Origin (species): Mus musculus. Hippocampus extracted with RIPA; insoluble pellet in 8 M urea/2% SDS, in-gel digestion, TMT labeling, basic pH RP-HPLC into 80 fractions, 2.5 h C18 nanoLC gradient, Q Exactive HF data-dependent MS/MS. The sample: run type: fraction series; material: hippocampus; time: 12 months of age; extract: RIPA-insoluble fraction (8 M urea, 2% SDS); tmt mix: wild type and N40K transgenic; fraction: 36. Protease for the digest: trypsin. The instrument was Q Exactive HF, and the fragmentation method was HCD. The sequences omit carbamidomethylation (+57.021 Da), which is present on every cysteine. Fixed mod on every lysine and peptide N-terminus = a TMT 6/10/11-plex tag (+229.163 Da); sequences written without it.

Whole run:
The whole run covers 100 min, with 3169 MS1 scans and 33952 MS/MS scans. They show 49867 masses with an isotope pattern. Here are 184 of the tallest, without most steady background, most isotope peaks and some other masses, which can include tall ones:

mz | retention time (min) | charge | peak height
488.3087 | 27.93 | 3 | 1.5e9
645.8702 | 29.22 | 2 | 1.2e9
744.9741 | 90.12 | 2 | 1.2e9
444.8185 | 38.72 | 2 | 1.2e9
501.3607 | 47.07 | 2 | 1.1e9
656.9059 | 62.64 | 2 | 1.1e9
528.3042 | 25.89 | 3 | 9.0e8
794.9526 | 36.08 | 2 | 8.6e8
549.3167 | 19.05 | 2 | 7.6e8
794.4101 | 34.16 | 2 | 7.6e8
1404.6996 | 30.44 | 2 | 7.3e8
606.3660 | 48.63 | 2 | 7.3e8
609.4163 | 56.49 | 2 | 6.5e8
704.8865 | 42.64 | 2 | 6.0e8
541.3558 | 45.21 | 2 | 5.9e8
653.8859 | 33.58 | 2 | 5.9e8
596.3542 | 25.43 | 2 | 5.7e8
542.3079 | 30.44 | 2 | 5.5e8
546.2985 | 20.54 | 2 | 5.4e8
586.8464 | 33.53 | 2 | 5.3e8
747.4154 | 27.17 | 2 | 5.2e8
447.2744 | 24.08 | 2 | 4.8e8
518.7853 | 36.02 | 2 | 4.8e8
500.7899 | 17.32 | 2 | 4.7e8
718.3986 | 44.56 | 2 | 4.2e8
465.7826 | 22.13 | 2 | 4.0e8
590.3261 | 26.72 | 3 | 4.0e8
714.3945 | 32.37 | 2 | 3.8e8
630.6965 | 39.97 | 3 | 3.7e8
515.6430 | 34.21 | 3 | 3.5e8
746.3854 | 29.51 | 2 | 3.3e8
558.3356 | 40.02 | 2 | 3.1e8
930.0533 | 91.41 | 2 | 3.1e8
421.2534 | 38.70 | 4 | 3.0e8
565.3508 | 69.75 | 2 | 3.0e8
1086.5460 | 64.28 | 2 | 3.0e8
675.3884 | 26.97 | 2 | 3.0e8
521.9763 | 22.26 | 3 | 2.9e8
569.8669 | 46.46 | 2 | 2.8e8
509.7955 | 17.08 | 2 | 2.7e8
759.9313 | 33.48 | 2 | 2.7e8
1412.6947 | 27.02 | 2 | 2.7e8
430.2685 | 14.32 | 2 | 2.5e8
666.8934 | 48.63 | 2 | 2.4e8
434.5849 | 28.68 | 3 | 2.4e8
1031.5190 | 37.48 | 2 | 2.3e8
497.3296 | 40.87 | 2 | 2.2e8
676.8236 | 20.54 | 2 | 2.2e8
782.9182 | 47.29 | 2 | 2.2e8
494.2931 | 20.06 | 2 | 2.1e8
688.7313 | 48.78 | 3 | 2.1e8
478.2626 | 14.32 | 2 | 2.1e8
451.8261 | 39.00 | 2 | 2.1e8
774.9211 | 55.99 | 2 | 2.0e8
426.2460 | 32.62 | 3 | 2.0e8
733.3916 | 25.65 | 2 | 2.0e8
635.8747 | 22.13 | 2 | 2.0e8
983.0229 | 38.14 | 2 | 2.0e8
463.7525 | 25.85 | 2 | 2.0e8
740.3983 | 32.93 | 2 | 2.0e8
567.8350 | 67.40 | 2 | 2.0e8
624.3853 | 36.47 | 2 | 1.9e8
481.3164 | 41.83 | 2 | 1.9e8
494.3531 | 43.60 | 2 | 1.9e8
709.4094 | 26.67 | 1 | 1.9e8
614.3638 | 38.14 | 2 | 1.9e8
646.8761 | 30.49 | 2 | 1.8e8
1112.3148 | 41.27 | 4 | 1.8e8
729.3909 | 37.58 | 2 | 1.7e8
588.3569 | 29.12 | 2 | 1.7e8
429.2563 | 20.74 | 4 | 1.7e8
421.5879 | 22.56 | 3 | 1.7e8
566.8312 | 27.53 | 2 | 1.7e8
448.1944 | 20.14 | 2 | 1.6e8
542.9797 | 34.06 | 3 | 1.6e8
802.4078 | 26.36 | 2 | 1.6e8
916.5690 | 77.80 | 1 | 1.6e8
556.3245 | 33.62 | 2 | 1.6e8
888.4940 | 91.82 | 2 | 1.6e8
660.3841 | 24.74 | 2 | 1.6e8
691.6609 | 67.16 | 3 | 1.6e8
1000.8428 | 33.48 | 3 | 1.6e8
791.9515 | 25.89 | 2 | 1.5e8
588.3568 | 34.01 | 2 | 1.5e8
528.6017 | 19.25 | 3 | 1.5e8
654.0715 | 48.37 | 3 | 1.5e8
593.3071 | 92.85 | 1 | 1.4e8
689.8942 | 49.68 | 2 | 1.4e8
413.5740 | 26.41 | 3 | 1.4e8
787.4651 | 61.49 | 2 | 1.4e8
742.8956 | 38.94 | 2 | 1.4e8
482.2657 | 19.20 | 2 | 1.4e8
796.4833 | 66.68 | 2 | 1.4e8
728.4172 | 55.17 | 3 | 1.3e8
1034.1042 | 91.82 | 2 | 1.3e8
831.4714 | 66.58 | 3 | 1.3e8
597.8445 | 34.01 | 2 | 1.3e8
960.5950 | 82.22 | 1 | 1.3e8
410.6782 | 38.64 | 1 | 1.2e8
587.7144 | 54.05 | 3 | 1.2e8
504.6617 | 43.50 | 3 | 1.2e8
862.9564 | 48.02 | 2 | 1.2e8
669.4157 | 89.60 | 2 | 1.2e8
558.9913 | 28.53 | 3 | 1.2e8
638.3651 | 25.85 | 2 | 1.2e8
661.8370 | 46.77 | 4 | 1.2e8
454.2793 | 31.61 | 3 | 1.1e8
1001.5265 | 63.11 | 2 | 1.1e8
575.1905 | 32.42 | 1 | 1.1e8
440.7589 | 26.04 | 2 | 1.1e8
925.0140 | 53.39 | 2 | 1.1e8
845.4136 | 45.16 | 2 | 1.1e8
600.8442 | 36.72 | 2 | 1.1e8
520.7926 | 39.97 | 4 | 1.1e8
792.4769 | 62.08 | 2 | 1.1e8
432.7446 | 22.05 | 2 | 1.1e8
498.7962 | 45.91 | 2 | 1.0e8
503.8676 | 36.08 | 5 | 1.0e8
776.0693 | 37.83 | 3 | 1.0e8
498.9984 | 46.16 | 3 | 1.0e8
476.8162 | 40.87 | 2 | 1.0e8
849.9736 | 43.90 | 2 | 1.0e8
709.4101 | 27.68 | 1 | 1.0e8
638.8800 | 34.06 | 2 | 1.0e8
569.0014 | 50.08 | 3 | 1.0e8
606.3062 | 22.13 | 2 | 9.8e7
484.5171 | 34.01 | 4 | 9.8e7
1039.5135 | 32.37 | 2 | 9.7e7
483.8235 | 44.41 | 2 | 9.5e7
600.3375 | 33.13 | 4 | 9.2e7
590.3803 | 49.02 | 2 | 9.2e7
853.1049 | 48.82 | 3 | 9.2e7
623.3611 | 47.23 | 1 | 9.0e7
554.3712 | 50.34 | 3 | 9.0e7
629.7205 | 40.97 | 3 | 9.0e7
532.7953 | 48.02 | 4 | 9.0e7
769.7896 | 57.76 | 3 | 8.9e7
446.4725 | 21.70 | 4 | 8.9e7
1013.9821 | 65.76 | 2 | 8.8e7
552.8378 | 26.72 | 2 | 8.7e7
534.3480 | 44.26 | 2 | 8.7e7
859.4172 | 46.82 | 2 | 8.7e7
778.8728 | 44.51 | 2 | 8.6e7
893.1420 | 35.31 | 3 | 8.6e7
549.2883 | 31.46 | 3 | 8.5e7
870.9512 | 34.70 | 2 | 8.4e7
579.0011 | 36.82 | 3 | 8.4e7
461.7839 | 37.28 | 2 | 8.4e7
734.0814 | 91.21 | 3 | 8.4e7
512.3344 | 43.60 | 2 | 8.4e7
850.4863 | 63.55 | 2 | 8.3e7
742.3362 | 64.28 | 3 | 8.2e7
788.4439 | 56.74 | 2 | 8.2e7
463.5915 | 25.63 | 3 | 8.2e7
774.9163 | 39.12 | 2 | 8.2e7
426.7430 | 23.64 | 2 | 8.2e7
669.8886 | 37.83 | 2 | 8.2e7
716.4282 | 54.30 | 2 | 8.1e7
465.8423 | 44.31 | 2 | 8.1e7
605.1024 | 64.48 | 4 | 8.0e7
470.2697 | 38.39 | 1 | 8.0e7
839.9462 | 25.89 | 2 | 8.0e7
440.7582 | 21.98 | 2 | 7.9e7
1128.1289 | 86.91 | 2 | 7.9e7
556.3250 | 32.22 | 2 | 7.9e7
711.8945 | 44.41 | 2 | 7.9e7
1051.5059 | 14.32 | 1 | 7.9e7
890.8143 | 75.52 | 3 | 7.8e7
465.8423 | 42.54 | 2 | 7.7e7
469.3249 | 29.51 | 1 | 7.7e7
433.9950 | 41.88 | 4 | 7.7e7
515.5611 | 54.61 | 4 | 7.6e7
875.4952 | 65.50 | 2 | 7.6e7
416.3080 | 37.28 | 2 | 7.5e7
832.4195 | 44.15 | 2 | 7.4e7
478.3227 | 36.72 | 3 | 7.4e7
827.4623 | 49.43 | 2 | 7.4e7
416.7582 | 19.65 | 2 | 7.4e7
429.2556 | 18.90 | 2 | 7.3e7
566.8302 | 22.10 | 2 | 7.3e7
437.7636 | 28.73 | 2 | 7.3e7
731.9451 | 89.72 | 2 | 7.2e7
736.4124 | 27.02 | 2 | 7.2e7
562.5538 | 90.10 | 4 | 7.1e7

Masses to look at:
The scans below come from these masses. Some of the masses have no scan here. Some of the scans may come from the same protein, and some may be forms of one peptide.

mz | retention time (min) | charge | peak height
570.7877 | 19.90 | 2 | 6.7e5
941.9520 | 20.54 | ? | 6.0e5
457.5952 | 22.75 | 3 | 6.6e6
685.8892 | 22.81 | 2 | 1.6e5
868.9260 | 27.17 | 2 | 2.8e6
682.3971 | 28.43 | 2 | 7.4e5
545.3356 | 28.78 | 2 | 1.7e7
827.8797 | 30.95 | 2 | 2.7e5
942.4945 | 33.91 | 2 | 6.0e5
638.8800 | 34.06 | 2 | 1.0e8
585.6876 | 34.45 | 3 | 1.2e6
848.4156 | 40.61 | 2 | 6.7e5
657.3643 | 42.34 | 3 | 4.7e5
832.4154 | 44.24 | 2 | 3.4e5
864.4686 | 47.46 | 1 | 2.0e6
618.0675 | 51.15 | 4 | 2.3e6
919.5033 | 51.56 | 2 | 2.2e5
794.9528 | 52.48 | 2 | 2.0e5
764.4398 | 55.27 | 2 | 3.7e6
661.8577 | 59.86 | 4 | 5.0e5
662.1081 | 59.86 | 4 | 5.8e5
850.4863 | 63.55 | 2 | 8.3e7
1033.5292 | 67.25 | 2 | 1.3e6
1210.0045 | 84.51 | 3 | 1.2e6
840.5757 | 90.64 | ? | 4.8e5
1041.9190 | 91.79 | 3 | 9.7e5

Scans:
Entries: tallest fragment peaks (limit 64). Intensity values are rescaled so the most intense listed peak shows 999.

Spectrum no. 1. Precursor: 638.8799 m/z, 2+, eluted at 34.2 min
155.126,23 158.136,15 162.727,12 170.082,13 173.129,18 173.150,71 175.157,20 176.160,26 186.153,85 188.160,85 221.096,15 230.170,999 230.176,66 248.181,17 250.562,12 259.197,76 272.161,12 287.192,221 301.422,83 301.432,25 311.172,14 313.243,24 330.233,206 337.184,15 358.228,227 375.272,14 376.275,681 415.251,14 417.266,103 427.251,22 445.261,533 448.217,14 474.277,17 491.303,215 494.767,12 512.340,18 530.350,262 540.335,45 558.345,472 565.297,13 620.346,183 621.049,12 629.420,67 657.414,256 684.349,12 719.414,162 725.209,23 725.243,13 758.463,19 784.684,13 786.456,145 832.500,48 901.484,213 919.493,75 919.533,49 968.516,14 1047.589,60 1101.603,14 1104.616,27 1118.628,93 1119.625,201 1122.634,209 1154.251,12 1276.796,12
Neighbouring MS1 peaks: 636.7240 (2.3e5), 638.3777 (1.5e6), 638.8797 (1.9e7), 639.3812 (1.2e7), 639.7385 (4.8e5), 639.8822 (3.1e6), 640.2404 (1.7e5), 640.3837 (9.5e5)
Hits: {"GASIVEDK": "confident, 99%"}
Fragment annotation: whole tag 230.170 | a1 259.197 | internal-ASI 272.161 | b1 287.192 | a2 330.233 | b2 358.228 | y1 376.275 | a3 417.266 | b3-H2O 427.251 | b3 445.261 | y2-NH3 474.277 | y2 491.303 | a4 530.350 | b4-H2O 540.335 | b4 558.345 | y3 620.346 | a5 629.420 | b5 657.414 | y4 719.414 | a6 758.463 | b6 786.456 | y5 832.500 | b7 901.484 | y6 919.533

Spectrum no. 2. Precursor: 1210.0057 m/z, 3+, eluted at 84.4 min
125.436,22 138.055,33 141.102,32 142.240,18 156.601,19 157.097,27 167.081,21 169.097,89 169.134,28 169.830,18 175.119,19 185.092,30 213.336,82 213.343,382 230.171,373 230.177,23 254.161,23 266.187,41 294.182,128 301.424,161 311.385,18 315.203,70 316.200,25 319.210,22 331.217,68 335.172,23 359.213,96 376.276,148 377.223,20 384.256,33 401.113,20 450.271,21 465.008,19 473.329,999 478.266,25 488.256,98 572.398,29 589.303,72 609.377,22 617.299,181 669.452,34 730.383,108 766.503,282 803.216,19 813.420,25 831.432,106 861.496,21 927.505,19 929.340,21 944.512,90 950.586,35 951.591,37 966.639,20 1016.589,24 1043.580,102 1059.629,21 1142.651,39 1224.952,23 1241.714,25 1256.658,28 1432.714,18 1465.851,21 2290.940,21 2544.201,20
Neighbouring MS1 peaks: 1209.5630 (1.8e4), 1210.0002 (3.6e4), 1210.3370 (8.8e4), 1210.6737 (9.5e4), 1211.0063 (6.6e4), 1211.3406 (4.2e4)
Hits: {"EEELTLVVVPRPEGVGTESSTAPAPSPPVPK": "confident, 99%"}
Fragment annotation: internal-AP-CO 141.102 | internal-GV 157.097 | internal-PS-H2O 167.081 | internal-AP 169.097 | internal-PS 185.092 | whole tag 230.171 | internal-PR 254.161 | internal-PPV 294.182 | a1 331.217 | b1 359.213 | y1 376.276 | y2 473.329 | internal-PSPPV 478.266 | b2 488.256 | y3 572.398 | a3 589.303 | b3 617.299 | y4 669.452 | b4 730.383 | y5 766.503 | b5-H2O 813.420 | b5 831.432 | b6 944.512 | y7 950.586 | y7 13C 951.591 | b7 1043.580 | b8 1142.651 | b9 1241.714

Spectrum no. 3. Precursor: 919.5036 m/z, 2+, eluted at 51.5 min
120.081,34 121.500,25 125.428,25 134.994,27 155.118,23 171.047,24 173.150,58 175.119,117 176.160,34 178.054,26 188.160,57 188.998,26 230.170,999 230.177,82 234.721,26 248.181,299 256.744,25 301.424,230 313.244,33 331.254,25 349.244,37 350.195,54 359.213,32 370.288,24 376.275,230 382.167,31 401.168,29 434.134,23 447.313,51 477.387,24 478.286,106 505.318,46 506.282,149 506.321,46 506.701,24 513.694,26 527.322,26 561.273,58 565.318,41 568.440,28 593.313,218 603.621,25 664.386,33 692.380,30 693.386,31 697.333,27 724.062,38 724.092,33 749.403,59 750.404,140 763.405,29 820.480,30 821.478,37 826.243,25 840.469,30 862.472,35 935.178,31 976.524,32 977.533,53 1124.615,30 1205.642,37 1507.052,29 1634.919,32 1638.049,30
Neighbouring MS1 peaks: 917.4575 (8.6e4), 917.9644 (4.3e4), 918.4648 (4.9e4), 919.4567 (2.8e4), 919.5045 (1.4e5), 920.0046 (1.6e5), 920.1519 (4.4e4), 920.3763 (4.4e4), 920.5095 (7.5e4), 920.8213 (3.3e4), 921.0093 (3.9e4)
Hits: {"FQ(+0.98)SVGVQVEEEK": "confident, 98%"}
Fragment annotation: imm(F) 120.081 | whole tag 230.170 | a1 349.244 | y1 376.275 | a2 478.286 | y2 505.318 | b2 506.282 | a3 565.318 | b3 593.313 | a4 664.386 | b4 692.380 | b5 749.403 | y4 763.405 | y5 862.472 | b7 976.524

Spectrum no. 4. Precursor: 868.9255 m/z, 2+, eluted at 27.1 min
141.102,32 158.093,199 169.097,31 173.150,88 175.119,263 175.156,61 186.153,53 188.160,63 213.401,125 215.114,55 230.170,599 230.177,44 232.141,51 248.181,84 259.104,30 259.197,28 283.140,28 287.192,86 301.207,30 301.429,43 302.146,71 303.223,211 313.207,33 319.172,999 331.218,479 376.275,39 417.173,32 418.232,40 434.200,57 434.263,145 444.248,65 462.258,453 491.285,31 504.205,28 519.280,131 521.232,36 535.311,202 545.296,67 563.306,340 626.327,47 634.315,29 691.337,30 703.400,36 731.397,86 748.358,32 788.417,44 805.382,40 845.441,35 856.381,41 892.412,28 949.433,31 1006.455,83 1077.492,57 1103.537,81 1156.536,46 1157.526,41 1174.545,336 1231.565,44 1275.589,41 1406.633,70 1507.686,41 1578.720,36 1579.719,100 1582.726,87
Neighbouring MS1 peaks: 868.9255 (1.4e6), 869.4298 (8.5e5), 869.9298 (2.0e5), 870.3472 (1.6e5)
Hits: {"TMTPAGGSGGGLSDSGR": "confident, 99%"}
Fragment annotation: internal-PA-CO 141.102 | y1-NH3 158.093 | internal-PA 169.097 | y1 175.119 | y2-NH3 215.114 | whole tag 230.170 | y2 232.141 | internal-GGSG 259.104 | internal-PAGG 283.140 | y3-NH3 302.146 | a1 303.223 | y3 319.172 | b1 331.218 | y4-NH3 417.173 | y4 434.200 | a2 434.263 | b2-H2O 444.248 | b2 462.258 | y5-NH3 504.205 | y5 521.232 | a3 535.311 | b3-H2O 545.296 | b3 563.306 | y6 634.315 | y7 691.337 | a5 703.400 | b5 731.397 | y8 748.358 | b6 788.417 | y9 805.382 | b7 845.441 | y10 892.412 | y11 949.433 | y12 1006.455 | y13 1077.492 | b11 1103.537 | y14-H2O 1156.536 | y14-NH3 1157.526 | y14 1174.545 | y15 1275.589 | y16 1406.633

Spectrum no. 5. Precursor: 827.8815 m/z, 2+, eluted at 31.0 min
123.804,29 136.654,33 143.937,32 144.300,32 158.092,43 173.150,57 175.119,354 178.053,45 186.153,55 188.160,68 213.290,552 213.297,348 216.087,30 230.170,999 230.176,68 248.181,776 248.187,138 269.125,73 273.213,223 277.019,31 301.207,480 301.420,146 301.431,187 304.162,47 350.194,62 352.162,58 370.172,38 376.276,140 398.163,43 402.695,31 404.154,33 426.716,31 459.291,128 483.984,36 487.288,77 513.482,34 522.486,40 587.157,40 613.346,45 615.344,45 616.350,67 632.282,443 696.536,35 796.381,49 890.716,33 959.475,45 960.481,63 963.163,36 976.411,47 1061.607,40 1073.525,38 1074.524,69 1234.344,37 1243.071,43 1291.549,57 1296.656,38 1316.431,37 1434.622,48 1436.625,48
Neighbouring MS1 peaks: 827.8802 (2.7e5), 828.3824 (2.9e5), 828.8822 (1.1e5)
Hits: {"AWQGTADGGM(+15.99)MER": "tentative, 50%", "AWQGTADGGMM(+15.99)ER": "doubtful, 25%"}
The fragments leave the site open.
Fragment annotation (first sequence): y1-NH3 158.092 | y1 175.119 | whole tag 230.170 | a1 273.213 | b1 301.207 | y2 304.162 | a2 459.291 | b2 487.288 | b3 615.344 | y6-CH4SO 632.282 | b7 959.475 | y10-CH4SO 976.411 | b9 1073.525

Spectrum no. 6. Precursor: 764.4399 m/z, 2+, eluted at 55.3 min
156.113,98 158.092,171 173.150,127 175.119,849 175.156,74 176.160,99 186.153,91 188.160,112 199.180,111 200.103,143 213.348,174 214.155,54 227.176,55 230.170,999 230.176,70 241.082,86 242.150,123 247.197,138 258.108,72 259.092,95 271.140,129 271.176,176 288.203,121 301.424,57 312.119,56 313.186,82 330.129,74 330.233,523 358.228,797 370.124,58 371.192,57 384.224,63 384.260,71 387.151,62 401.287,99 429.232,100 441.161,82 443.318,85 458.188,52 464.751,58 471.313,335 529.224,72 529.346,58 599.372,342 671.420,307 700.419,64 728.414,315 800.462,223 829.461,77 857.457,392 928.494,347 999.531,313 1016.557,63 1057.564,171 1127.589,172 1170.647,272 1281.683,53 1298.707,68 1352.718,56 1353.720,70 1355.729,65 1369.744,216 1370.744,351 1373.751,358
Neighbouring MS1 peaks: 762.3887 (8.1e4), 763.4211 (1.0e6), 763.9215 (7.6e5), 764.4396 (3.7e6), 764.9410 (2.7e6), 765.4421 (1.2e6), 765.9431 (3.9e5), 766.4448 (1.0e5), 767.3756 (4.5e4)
Hits: {"QLQEEAAQLIR": "confident, 99%"}
Fragment annotation: y1-NH3 158.092 | y1 175.119 | internal-LI-CO 199.180 | internal-AQ 200.103 | internal-LQ-CO 214.155 | internal-LI 227.176 | whole tag 230.170 | internal-EE-H2O 241.082 | internal-LQ 242.150 | internal-QE 258.108 | internal-EE 259.092 | internal-AAQ 271.140 | y2-NH3 271.176 | y2 288.203 | internal-EEA-H2O 312.119 | internal-AQL 313.186 | internal-EEA 330.129 | a1 330.233 | b1 358.228 | internal-LQE 371.192 | internal-AAQL 384.224 | y3-NH3 384.260 | internal-QEE 387.151 | y3 401.287 | a2 443.318 | internal-QEEA 458.188 | b2 471.313 | y4 529.346 | b3 599.372 | y6 671.420 | a4 700.419 | b4 728.414 | y7 800.462 | a5 829.461 | b5 857.457 | b6 928.494 | b7 999.531 | y9 1057.564 | b8 1127.589 | y10 1170.647

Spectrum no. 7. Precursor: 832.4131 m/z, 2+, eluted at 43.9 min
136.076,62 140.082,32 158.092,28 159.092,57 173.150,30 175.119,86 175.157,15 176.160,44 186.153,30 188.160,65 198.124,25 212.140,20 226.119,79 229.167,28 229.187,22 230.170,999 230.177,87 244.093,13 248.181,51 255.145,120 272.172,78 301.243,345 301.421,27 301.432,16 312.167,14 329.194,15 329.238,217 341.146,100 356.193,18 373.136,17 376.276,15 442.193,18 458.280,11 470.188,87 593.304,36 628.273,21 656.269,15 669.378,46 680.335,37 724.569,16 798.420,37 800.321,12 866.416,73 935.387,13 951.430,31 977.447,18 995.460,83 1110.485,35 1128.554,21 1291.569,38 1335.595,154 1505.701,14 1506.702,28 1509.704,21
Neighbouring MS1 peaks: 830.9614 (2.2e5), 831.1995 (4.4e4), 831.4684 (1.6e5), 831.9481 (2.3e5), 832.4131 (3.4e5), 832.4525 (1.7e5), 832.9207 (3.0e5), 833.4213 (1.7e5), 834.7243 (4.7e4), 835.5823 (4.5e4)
Hits: {"VPQDEWSGYTPR": "fairly confident, 90%"}
Fragment annotation: imm(Y) 136.076 | y1-NH3 158.092 | imm(W) 159.092 | y1 175.119 | internal-PQ-CO 198.124 | internal-PQ 226.119 | whole tag 230.170 | internal-QD 244.093 | y2-NH3 255.145 | y2 272.172 | a1 301.243 | b1 329.238 | internal-PQD 341.146 | y3-NH3 356.193 | internal-QDE 373.136 | internal-PQDE 470.188 | y5 593.304 | internal-PQDEW 656.269 | b4 669.378 | y6 680.335 | b5 798.420 | y7 866.416 | y8-H2O 977.447 | y8 995.460 | y9 1110.485 | b8 1128.554 | y11 1335.595

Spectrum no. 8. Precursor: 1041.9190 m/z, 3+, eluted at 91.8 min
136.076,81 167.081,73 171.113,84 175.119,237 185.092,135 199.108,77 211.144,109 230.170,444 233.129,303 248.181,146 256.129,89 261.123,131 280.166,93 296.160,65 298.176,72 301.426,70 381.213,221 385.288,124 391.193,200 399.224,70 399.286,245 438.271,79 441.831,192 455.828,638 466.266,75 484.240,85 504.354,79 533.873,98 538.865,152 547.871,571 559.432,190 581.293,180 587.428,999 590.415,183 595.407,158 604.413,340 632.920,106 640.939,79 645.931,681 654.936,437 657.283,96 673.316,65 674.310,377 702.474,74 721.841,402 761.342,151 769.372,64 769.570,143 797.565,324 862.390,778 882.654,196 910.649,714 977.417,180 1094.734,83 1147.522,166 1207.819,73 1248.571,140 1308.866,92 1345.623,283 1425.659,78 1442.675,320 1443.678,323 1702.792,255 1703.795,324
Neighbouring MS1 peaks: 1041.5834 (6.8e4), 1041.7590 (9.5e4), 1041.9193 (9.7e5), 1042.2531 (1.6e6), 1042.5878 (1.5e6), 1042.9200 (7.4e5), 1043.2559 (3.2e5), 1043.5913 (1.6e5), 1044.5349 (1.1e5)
Hits: {"KPLLPSLTLPYPPTGLDTSPGESER": "confident, 99%"}
Fragment annotation: imm(Y) 136.076 | internal-PS-H2O 167.081 | internal-GL 171.113 | y1 175.119 | internal-PS 185.092 | internal-PT 199.108 | internal-PL 211.144 | whole tag 230.170 | internal-PY-CO 233.129 | internal-PTG 256.129 | internal-PY 261.123 | internal-LPS-H2O 280.166 | internal-PPT 296.160 | internal-LPS 298.176 | y3 391.193 | internal-PSLT 399.224 | b3++ 399.286 | b4++ 455.828 | internal-PPTGL 466.266 | internal-PTGLD 484.240 | b5++ 504.354 | b6-H2O++ 538.865 | b6++ 547.871 | a1 559.432 | internal-PPTGLD 581.293 | b1 587.428 | b7-H2O++ 595.407 | b7++ 604.413 | b8-H2O++ 645.931 | b8++ 654.936 | y6-NH3 657.283 | y13++ 673.316 | y6 674.310 | b9-H2O++ 702.474 | y14++ 721.841 | y7 761.342 | a3 769.570 | b3 797.565 | y8 862.390 | a4 882.654 | b4 910.649 | y9 977.417 | b6 1094.734 | y11 1147.522 | b7 1207.819 | y12 1248.571 | b8 1308.866 | y13 1345.623 | y14-NH3 1425.659 | y14 1442.675 | y14 13C 1443.678 | y16 1702.792 | y16 13C 1703.795

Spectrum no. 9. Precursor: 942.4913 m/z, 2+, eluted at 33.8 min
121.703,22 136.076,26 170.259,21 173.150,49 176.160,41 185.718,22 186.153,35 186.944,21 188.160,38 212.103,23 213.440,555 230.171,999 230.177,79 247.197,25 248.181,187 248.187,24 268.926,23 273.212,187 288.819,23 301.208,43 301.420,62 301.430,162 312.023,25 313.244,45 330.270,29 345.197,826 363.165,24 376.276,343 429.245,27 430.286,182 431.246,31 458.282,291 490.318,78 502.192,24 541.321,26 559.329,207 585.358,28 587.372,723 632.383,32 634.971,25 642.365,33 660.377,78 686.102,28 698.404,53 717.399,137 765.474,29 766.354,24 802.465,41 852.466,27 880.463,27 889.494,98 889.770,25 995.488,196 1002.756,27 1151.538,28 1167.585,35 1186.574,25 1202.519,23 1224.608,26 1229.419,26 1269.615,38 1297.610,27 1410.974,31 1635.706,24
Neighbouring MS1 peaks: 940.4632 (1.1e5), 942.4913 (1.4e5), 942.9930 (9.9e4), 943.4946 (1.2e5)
Hits: {"DITTGYDSSQPNK": "confident, 99%"}
Fragment annotation: imm(Y) 136.076 | internal-PN 212.103 | whole tag 230.171 | b1 345.197 | y1 376.276 | a2 430.286 | b2 458.282 | y2 490.318 | b3-H2O 541.321 | b3 559.329 | y3 587.372 | a4 632.383 | b4-H2O 642.365 | b4 660.377 | y4-NH3 698.404 | b5 717.399 | y5 802.465 | a6 852.466 | b6 880.463 | y6 889.494 | b7 995.488 | b9-H2O 1151.538 | y8 1167.585 | y9 1224.608 | a10 1269.615 | b10 1297.610

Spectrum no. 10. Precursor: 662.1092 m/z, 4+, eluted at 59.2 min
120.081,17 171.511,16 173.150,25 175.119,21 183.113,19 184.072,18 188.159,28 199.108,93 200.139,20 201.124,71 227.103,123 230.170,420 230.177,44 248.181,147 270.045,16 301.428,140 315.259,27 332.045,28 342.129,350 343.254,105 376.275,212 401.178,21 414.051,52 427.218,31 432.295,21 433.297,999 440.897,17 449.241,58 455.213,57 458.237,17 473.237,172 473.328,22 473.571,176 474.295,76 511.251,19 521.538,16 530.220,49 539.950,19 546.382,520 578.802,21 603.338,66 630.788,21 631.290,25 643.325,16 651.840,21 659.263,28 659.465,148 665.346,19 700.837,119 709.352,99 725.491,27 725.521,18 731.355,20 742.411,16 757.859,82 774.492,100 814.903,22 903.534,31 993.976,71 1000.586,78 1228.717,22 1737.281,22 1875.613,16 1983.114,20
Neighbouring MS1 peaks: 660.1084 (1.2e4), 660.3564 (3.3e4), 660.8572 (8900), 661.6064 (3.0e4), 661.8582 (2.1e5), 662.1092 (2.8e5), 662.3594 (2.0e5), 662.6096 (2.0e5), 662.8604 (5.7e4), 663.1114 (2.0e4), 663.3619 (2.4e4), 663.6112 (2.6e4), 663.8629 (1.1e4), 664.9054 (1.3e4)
Hits: {"LMEREEREN(+0.98)NLPEDILGK with an M+1 precursor": "fairly confident, 85%"}
Fragment annotation: internal-PE-CO 199.108 | internal-PE 227.103 | whole tag 230.170 | a1 315.259 | internal-PED 342.129 | b1 343.254 | y1 376.275 | internal-REN(+0.98) 401.178 | y2 433.297 | internal-LPED 455.213 | b9+++ 473.237 | b9+++ 13C 473.571 | b2 474.295 | b10+++ 511.251 | internal-EREN(+0.98) 530.220 | y3 546.382 | b7-NH3++ 578.802 | b3 603.338 | b8-NH3++ 643.325 | b8++ 651.840 | y4 659.465 | b9-NH3++ 700.837 | b9++ 709.352 | b4-NH3 742.411 | b10-NH3++ 757.859 | y5 774.492 | y6 903.534 | y7 1000.586

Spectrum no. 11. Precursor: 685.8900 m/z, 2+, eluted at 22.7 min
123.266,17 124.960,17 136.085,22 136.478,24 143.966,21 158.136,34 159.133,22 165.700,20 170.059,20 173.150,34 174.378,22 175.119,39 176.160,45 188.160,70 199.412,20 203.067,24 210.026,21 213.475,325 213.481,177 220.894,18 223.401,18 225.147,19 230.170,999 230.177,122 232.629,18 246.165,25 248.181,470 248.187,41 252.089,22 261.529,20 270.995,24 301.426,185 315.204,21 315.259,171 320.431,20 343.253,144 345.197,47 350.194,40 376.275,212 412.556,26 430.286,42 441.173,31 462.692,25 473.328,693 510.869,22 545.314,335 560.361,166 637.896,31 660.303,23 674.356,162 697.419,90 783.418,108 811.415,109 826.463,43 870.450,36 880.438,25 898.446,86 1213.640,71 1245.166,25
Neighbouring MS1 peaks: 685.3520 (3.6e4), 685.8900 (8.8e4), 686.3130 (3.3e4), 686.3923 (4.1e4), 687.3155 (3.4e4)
Hits: {"ISN(+0.98)EHSPK": "confident, 99%"}
Fragment annotation: whole tag 230.170 | a1 315.259 | b1 343.253 | y1 376.275 | b2 430.286 | y2 473.328 | b3 545.314 | y3 560.361 | b4 674.356 | y4 697.419 | a5 783.418 | b5 811.415 | y5 826.463 | a6 870.450 | b6-H2O 880.438 | b6 898.446

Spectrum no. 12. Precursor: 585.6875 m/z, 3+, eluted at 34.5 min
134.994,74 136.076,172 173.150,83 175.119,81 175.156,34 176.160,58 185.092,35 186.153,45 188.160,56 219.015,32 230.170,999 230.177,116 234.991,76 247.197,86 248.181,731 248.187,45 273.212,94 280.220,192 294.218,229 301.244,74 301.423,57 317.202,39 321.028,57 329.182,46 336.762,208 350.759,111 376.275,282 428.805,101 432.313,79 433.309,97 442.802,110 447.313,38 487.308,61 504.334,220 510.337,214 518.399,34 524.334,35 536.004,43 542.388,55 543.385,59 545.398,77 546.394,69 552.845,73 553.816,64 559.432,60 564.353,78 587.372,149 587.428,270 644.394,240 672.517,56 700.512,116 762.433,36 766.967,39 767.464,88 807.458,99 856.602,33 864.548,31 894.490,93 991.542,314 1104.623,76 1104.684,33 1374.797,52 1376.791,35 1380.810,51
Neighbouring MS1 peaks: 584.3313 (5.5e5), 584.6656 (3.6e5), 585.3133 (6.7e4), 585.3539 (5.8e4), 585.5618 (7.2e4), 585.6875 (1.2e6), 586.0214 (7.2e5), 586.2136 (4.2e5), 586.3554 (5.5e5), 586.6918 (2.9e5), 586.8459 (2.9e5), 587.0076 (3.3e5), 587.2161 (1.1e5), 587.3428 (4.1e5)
Hits: {"KLPSYGM(+15.99)QK": "confident, 99%"}
Fragment annotation: imm(Y) 136.076 | whole tag 230.170 | b1++ 294.218 | b2++ 350.759 | y1 376.275 | b4++ 442.802 | y2-NH3 487.308 | y2 504.334 | b5++ 524.334 | b6++ 552.845 | a1 559.432 | prec-CH4SO+++ 564.353 | y3-CH4SO 587.372 | b1 587.428 | y4-CH4SO 644.394 | a2 672.517 | b2 700.512 | y5-CH4SO 807.458 | y6-CH4SO 894.490 | y7-CH4SO 991.542 | y8-CH4SO 1104.623 | b6 1104.684

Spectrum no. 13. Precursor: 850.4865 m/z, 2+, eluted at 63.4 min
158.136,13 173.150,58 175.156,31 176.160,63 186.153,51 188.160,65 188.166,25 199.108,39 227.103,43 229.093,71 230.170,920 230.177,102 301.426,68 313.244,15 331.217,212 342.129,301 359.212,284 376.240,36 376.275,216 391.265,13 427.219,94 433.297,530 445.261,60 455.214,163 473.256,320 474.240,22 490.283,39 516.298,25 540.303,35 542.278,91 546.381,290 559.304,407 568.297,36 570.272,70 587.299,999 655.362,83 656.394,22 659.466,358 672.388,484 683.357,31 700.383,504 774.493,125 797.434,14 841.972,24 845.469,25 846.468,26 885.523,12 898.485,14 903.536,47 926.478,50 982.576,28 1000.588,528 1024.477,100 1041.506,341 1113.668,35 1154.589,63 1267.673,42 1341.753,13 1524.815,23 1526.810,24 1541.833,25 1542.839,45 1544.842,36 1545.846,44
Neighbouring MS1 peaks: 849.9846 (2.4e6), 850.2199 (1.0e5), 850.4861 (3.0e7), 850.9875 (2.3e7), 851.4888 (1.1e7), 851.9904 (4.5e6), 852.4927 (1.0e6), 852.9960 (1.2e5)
Hits: {"ENNLPEDILGK": "confident, 99%"}
Fragment annotation: internal-PE-CO 199.108 | internal-PE 227.103 | internal-NN 229.093 | whole tag 230.170 | a1 331.217 | internal-PED 342.129 | b1 359.212 | y1 376.275 | y2 433.297 | a2 445.261 | internal-LPED 455.214 | b2 473.256 | y3 546.381 | a3 559.304 | internal-PEDIL 568.297 | b3-NH3 570.272 | b3 587.299 | y4 659.466 | a4 672.388 | b4-NH3 683.357 | b4 700.383 | y5 774.493 | b5 797.434 | prec-NH3++ 841.972 | y6-H2O 885.523 | a6 898.485 | y6 903.536 | b6 926.478 | y7-H2O 982.576 | y7 1000.588 | b7-NH3 1024.477 | b7 1041.506 | y8 1113.668 | b8 1154.589 | b9 1267.673 | y10 1341.753

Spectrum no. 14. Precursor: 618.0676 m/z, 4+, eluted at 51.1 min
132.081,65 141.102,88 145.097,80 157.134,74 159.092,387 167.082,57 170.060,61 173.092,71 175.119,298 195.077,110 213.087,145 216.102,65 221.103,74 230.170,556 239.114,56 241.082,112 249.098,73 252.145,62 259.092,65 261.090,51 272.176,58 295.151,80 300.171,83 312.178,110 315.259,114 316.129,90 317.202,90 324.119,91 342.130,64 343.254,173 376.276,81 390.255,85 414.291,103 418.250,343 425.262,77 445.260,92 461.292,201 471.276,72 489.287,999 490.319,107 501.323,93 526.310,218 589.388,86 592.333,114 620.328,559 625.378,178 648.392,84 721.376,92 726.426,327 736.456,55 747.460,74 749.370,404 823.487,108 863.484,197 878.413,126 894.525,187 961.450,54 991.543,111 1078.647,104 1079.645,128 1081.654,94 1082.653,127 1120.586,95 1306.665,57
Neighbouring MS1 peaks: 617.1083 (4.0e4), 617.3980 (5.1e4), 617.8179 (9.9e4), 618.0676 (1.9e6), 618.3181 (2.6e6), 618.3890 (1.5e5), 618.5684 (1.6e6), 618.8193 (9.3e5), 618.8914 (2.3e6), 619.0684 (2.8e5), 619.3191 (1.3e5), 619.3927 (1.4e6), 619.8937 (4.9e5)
Hits: {"STAMEETAIWEQHTVTLHR": "confident, 99%"}
Fragment annotation: internal-TA-CO 145.097 | imm(W) 159.092 | internal-TA 173.092 | y1 175.119 | internal-HT-H2O 221.103 | whole tag 230.170 | internal-HT 239.114 | internal-EE-H2O 241.082 | internal-EE 259.092 | internal-ME 261.090 | internal-IW-CO 272.176 | y2-NH3 295.151 | internal-IW 300.171 | y2 312.178 | internal-WE 316.129 | b1 317.202 | a2 390.255 | b2 418.250 | y3 425.262 | a3 461.292 | b3-H2O 471.276 | b3 489.287 | y4 526.310 | a4 592.333 | b4 620.328 | y5 625.378 | a5 721.376 | y6 726.426 | b5 749.370 | y7 863.484 | b6 878.413 | b7-H2O 961.450 | y8 991.543 | y9 1120.586 | y10 1306.665
Probable second peptide in the scan: IASFVNK (2+), giving y1 376.276 | b2 414.291 | y2 490.319 | b3 501.323 | y3 589.388 | b4 648.392 | y4 736.456 | b5 747.460 | y5 823.487 | y6 894.525

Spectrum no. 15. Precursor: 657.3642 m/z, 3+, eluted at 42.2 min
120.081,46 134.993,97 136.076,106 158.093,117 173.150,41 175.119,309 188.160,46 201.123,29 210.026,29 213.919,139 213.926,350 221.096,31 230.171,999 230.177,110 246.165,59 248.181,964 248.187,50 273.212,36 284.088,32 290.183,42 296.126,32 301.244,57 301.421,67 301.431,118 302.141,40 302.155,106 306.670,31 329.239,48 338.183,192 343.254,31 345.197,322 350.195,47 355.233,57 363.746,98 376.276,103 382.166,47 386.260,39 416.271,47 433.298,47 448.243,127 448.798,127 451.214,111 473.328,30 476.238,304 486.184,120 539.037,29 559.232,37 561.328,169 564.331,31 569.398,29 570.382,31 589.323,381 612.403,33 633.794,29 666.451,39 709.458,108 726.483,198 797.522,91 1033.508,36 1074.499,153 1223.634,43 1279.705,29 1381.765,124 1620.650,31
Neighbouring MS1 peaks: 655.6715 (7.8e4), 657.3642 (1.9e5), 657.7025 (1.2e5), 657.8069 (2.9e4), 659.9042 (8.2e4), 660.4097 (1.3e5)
Hits: {"DMLPSEGDVAPPKR": "confident, 99%"}
Fragment annotation: y1-NH3 158.093 | y1 175.119 | whole tag 230.171 | b1 345.197 | y4-NH3++ 355.233 | y4++ 363.746 | a2 448.243 | y6++ 448.798 | b2 476.238 | internal-PSEGD 486.184 | a3 561.328 | b3 589.323 | y3-NH3 612.403 | y4-NH3 709.458 | y4 726.483 | y5 797.522 | b8 1074.499 | y11 1381.765

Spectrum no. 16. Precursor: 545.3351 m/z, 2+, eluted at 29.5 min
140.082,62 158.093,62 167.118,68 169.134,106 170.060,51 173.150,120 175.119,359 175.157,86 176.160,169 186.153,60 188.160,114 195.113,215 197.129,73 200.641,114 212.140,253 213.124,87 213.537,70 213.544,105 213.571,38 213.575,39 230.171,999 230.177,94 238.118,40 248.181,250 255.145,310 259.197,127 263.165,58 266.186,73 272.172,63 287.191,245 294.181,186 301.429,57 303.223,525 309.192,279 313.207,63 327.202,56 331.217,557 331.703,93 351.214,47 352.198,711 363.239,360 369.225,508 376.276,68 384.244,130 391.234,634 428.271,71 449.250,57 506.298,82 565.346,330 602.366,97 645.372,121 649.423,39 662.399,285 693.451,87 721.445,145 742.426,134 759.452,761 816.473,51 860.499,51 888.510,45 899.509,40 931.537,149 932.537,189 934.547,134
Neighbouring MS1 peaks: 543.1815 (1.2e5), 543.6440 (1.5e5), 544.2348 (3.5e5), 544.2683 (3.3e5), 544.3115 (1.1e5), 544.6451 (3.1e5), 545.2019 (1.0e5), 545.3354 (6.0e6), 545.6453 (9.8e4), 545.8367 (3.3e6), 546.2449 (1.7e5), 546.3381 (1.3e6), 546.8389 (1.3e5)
Hits: {"TPPPVPPR": "confident, 99%"}
Fragment annotation: y1-NH3 158.093 | internal-PP-CO 167.118 | internal-PV-CO 169.134 | y1 175.119 | internal-PP 195.113 | internal-PV 197.129 | whole tag 230.171 | y2-NH3 255.145 | y2 272.172 | internal-PPV 294.181 | a1 303.223 | b1 331.217 | y6++ 331.703 | y3-H2O 351.214 | y3-NH3 352.198 | y3 369.225 | internal-PPPV 391.234 | b2 428.271 | y5 565.346 | y6-NH3 645.372 | y6 662.399 | a5 693.451 | b5 721.445 | y7-NH3 742.426 | y7 759.452

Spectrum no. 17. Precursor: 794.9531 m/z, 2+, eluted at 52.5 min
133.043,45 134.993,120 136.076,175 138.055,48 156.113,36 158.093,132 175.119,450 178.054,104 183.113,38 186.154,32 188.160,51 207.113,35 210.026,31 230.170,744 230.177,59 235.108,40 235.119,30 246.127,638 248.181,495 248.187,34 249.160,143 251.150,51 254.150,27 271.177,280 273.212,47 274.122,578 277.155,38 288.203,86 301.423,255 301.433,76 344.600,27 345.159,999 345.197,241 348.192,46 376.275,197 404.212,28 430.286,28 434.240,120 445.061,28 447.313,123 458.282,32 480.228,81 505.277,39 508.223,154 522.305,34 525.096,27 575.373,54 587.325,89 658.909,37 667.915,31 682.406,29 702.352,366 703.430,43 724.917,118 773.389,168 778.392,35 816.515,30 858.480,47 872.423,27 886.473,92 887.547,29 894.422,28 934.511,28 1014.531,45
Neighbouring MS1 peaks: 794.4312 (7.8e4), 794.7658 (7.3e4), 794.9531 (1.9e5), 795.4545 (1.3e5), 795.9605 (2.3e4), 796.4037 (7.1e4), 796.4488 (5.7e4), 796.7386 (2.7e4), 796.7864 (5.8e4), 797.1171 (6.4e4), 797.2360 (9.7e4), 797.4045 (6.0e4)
Hits: {"DLEDALQQAK": "confident, 99%"}
Fragment annotation: whole tag 230.170 | b1 345.197 | y1 376.275 | a2 430.286 | y2 447.313 | b2 458.282 | y3 575.373 | b3 587.325 | b4 702.352 | y4 703.430 | b5 773.389 | y5 816.515 | a6 858.480 | b6 886.473 | y6 887.547 | b7 1014.531

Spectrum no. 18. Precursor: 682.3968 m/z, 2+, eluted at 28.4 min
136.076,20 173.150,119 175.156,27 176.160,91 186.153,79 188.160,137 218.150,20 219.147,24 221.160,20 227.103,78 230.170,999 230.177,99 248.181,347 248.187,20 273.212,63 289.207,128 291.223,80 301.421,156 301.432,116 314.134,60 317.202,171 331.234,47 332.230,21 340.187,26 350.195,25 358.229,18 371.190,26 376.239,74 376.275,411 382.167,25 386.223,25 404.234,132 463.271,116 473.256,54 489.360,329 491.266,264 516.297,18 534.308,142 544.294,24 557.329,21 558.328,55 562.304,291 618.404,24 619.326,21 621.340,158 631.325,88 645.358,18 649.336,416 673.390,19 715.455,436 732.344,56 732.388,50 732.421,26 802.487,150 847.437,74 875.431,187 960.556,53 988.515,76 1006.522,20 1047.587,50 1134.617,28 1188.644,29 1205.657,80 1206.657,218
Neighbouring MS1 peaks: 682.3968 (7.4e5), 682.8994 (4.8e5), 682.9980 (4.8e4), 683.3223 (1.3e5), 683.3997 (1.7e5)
Hits: {"SSSASPELK": "confident, 99%"}
Fragment annotation: internal-PE 227.103 | whole tag 230.170 | a1 289.207 | internal-SPE 314.134 | b1 317.202 | internal-PEL 340.187 | y4++ 358.229 | a2 376.239 | y1 376.275 | b2-H2O 386.223 | b2 404.234 | a3 463.271 | b3-H2O 473.256 | y2 489.360 | b3 491.266 | a4 534.308 | b4-H2O 544.294 | b4 562.304 | y3 618.404 | a5 621.340 | b5-H2O 631.325 | b5 649.336 | prec-H2O++ 673.390 | y4 715.455 | y5 802.487 | a7 847.437 | b7 875.431 | y7 960.556 | b8 988.515 | y8 1047.587

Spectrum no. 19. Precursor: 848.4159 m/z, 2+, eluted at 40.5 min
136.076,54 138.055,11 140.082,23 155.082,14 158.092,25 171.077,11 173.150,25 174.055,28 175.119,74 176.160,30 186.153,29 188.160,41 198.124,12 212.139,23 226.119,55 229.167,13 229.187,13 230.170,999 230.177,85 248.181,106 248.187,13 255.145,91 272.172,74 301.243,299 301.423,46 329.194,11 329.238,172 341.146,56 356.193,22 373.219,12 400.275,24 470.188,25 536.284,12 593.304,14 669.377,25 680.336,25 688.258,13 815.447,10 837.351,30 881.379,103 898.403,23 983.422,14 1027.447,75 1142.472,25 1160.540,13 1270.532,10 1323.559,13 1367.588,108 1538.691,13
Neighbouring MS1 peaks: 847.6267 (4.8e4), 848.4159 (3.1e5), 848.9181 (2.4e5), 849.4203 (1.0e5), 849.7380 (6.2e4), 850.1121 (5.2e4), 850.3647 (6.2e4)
Against scan 7, this peptide measures about 32.01 Da heavier. The peaks in common include that scan's b1, b4, y1, y2, y5 and y6. Moved by the same mass: that scan's b8 to 1160.540, y7 to 898.403, y8 to 1027.447, y9 to 1142.472, y11 to 1367.588.
Hits: {"VPQDEW(+31.99)SGYTPR": "fairly confident, 90%"}
Fragment annotation: imm(Y) 136.076 | y1-NH3 158.092 | y1 175.119 | internal-PQ-CO 198.124 | internal-PQ 226.119 | whole tag 230.170 | y2-NH3 255.145 | y2 272.172 | a1 301.243 | b1 329.238 | internal-PQD 341.146 | y3-NH3 356.193 | y3 373.219 | internal-PQDE 470.188 | y4 536.284 | y5 593.304 | b4 669.377 | y6 680.336 | internal-PQDEW(+31.99) 688.258 | y7-NH3 881.379 | y7 898.403 | y8 1027.447 | y9 1142.472 | b8 1160.540 | y10 1270.532 | y11 1367.588

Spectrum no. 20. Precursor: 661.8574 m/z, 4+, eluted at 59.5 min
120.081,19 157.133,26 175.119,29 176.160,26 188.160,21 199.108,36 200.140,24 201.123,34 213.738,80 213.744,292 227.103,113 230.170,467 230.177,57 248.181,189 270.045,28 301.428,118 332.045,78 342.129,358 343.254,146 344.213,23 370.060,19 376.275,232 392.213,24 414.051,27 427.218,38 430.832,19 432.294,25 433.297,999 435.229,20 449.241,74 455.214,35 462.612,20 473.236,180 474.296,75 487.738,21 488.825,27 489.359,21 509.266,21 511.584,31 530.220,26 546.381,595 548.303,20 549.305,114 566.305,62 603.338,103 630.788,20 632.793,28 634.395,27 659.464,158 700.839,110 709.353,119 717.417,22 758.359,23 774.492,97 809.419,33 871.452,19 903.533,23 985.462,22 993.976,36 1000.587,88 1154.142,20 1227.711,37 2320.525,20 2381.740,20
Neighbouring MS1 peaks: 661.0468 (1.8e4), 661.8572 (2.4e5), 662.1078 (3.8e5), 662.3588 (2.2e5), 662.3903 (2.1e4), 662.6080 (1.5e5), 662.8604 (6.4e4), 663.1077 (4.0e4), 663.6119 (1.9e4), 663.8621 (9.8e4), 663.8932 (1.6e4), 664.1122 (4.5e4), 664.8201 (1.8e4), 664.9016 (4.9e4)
Against scan 13, the neutral mass is about 944.44 Da heavier. The peaks in common include scan 13's y1, y2, y3, y4, y5, y6 and y7.
Hits: {"LMEREEREN(+0.98)NLPEDILGK": "leaning, 70%", "LMEREER(+0.98)ENNLPEDILGK": "doubtful, 15%"}
The fragments leave the site open.
Fragment annotation (first sequence): internal-PE-CO 199.108 | internal-PE 227.103 | whole tag 230.170 | internal-PED 342.129 | b1 343.254 | y1 376.275 | y2 433.297 | internal-LPED 455.214 | b9+++ 473.236 | b2 474.296 | b6++ 509.266 | internal-EREN(+0.98) 530.220 | y3 546.381 | b3 603.338 | y4 659.464 | b9-NH3++ 700.839 | b9++ 709.353 | y5 774.492 | y6 903.533 | y7 1000.587 | y9 1227.711

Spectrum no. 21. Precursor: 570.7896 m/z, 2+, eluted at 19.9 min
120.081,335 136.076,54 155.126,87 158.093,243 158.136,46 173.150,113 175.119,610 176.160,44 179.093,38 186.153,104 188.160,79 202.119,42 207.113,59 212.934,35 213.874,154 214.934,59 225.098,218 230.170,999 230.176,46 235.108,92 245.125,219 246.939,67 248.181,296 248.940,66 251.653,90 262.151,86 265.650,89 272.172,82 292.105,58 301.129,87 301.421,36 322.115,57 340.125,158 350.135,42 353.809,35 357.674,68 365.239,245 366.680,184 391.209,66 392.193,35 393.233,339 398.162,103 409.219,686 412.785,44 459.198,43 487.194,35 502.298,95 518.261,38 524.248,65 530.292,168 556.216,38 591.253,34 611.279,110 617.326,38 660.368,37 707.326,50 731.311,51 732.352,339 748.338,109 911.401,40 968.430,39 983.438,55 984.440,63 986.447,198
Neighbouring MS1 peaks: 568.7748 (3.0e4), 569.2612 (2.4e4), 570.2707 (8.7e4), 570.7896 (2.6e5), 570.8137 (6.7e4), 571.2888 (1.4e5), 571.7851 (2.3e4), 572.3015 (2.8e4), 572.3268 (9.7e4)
Hits: {"YHSDFSR": "fairly confident, 90%"}
Fragment annotation: imm(F) 120.081 | imm(Y) 136.076 | y1-NH3 158.093 | y1 175.119 | internal-FS-CO 207.113 | internal-HS 225.098 | whole tag 230.170 | internal-FS 235.108 | y2-NH3 245.125 | y2 262.151 | internal-HSD-H2O 322.115 | internal-HSD 340.125 | internal-SDF 350.135 | b4-H2O++ 357.674 | a1 365.239 | b4++ 366.680 | y3-H2O 391.209 | y3-NH3 392.193 | b1 393.233 | y3 409.219 | internal-HSDF 487.194 | a2 502.298 | y4 524.248 | b2 530.292 | y5 611.279 | b3 617.326 | y6-NH3 731.311 | b4 732.352 | y6 748.338

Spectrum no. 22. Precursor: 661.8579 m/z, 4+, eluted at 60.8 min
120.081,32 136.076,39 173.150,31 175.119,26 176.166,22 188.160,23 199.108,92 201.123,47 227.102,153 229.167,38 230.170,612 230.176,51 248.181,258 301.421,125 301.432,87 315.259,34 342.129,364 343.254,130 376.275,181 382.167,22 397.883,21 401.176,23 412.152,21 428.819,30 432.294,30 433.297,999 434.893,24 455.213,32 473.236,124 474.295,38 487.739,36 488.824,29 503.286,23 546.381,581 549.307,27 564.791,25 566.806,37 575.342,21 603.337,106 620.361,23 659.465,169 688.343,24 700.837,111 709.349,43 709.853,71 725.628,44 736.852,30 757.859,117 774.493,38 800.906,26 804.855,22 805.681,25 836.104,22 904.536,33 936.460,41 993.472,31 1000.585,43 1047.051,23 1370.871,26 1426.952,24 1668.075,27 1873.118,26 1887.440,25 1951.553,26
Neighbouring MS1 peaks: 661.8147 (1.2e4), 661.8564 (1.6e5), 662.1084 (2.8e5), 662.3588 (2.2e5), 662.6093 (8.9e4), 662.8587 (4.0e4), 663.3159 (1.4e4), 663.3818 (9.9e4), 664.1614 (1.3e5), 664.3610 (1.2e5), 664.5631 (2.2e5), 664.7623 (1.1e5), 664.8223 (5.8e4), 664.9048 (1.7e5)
Relative to scan 13, the neutral mass is about 944.44 Da heavier. The peaks in common include scan 13's y1, y2, y3, y4, y5 and y7.
Hits: {"LMEREEREN(+0.98)NLPEDILGK": "fairly confident, 85%"}
Fragment annotation: internal-PE-CO 199.108 | internal-PE 227.102 | whole tag 230.170 | a1 315.259 | internal-PED 342.129 | b1 343.254 | y1 376.275 | internal-REN(+0.98) 401.176 | y2 433.297 | b8+++ 434.893 | internal-LPED 455.213 | b9+++ 473.236 | b2 474.295 | y3 546.381 | a3 575.342 | b3 603.337 | y4 659.465 | b9-NH3++ 700.837 | b9++ 709.349 | b9++ 13C 709.853 | b10-NH3++ 757.859 | y5 774.493 | b14++ 993.472 | y7 1000.585

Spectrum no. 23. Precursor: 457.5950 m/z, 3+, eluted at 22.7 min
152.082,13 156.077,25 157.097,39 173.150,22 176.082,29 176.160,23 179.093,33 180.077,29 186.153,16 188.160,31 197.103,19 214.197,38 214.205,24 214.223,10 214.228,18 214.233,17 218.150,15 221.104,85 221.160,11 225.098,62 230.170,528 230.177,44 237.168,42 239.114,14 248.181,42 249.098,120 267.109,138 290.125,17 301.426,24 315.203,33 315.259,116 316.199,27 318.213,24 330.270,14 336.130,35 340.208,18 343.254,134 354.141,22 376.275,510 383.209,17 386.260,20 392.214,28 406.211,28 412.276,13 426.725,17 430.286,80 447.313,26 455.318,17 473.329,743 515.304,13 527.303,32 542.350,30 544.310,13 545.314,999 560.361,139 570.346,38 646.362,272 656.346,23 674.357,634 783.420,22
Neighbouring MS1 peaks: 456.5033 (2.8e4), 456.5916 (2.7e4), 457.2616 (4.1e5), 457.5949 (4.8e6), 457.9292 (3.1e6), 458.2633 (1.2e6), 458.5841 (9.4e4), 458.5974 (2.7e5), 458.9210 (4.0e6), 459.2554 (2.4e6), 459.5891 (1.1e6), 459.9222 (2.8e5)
The same neutral mass as scan 11, in a different charge state and at about the same time. Shared peaks include scan 11's b1, b2, b3, b4, y1, y2 and y3.
Hits: {"ISN(+0.98)EHSPK": "confident, 99%"}
Fragment annotation: internal-HS-CO 197.103 | internal-HS 225.098 | whole tag 230.170 | y2++ 237.168 | internal-EH-CO 239.114 | internal-EH-H2O 249.098 | internal-EH 267.109 | a1 315.259 | internal-EHS-H2O 336.130 | y4-H2O++ 340.208 | b1 343.254 | internal-EHS 354.141 | y1 376.275 | b5++ 406.211 | b2-H2O 412.276 | b2 430.286 | y2-H2O 455.318 | y2 473.329 | b3-H2O 527.303 | y3-H2O 542.350 | b3 545.314 | y3 560.361 | a4 646.362 | b4-H2O 656.346 | b4 674.357

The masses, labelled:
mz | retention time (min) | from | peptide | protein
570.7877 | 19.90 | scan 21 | YHSDFSR | Safb
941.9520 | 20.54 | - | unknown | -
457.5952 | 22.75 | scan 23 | ISN(+0.98)EHSPK | Dlgap1
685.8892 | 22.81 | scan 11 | ISN(+0.98)EHSPK | Dlgap1
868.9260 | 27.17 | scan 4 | TMTPAGGSGGGLSDSGR | Lzts3
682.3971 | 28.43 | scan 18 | SSSASPELK | Srrm2
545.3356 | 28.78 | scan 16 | TPPPVPPR | Dlgap1 (or a close relative)
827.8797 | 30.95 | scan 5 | AWQGTADGGM(+15.99)MER (uncertain) | Safb, if the peptide is right
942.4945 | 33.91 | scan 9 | DITTGYDSSQPNK | Pgm2l1
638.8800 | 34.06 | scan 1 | GASIVEDK | Glud1
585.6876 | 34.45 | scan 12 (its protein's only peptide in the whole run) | KLPSYGM(+15.99)QK | Dhx36 (rests on one peptide)
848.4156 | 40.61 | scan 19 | VPQDEW(+31.99)SGYTPR | Dlgap1
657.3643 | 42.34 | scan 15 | DMLPSEGDVAPPKR | Cracdl
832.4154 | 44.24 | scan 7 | VPQDEWSGYTPR | Dlgap1
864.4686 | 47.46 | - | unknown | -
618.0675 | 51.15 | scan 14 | STAMEETAIWEQHTVTLHR | Tjp1
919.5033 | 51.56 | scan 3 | FQ(+0.98)SVGVQVEEEK | Dlgap1
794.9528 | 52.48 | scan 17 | DLEDALQQAK | KRT1 of Homo sapiens (or a close relative), a contaminant
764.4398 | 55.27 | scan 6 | QLQEEAAQLIR | Lzts3
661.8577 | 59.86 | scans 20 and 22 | LMEREEREN(+0.98)NLPEDILGK | Dlgap1
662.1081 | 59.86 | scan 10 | LMEREEREN(+0.98)NLPEDILGK with an M+1 precursor | Dlgap1
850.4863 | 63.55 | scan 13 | ENNLPEDILGK | Dlgap1
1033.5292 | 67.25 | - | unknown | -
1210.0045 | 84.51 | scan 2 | EEELTLVVVPRPEGVGTESSTAPAPSPPVPK | Cracdl
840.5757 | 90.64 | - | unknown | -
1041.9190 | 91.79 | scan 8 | KPLLPSLTLPYPPTGLDTSPGESER | Cracdl

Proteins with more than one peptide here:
- Scans 2, 8 and 15: 3 peptides of Capping protein inhibiting regulator of actin like (Cracdl, E9Q3M9). These scans cover residues 484-497, 687-717 and 974-998 of its 1175 residues.
- Scans 3, 7, 10, 11, 13, 16, 19, 20, 22 and 23: 6 peptides of Disks large-associated protein 1 (Dlgap1, Q9D415). These scans cover residues 326-337, 398-405, 557-564, 689-700 and 828-845 of its 992 residues. 1 of the peptides could also come from a close relative.
- Scans 4 and 6: 2 peptides of Leucine zipper putative tumor suppressor 3 (Lzts3, A2AHG0). These scans cover residues 235-251 and 429-439 of its 700 residues.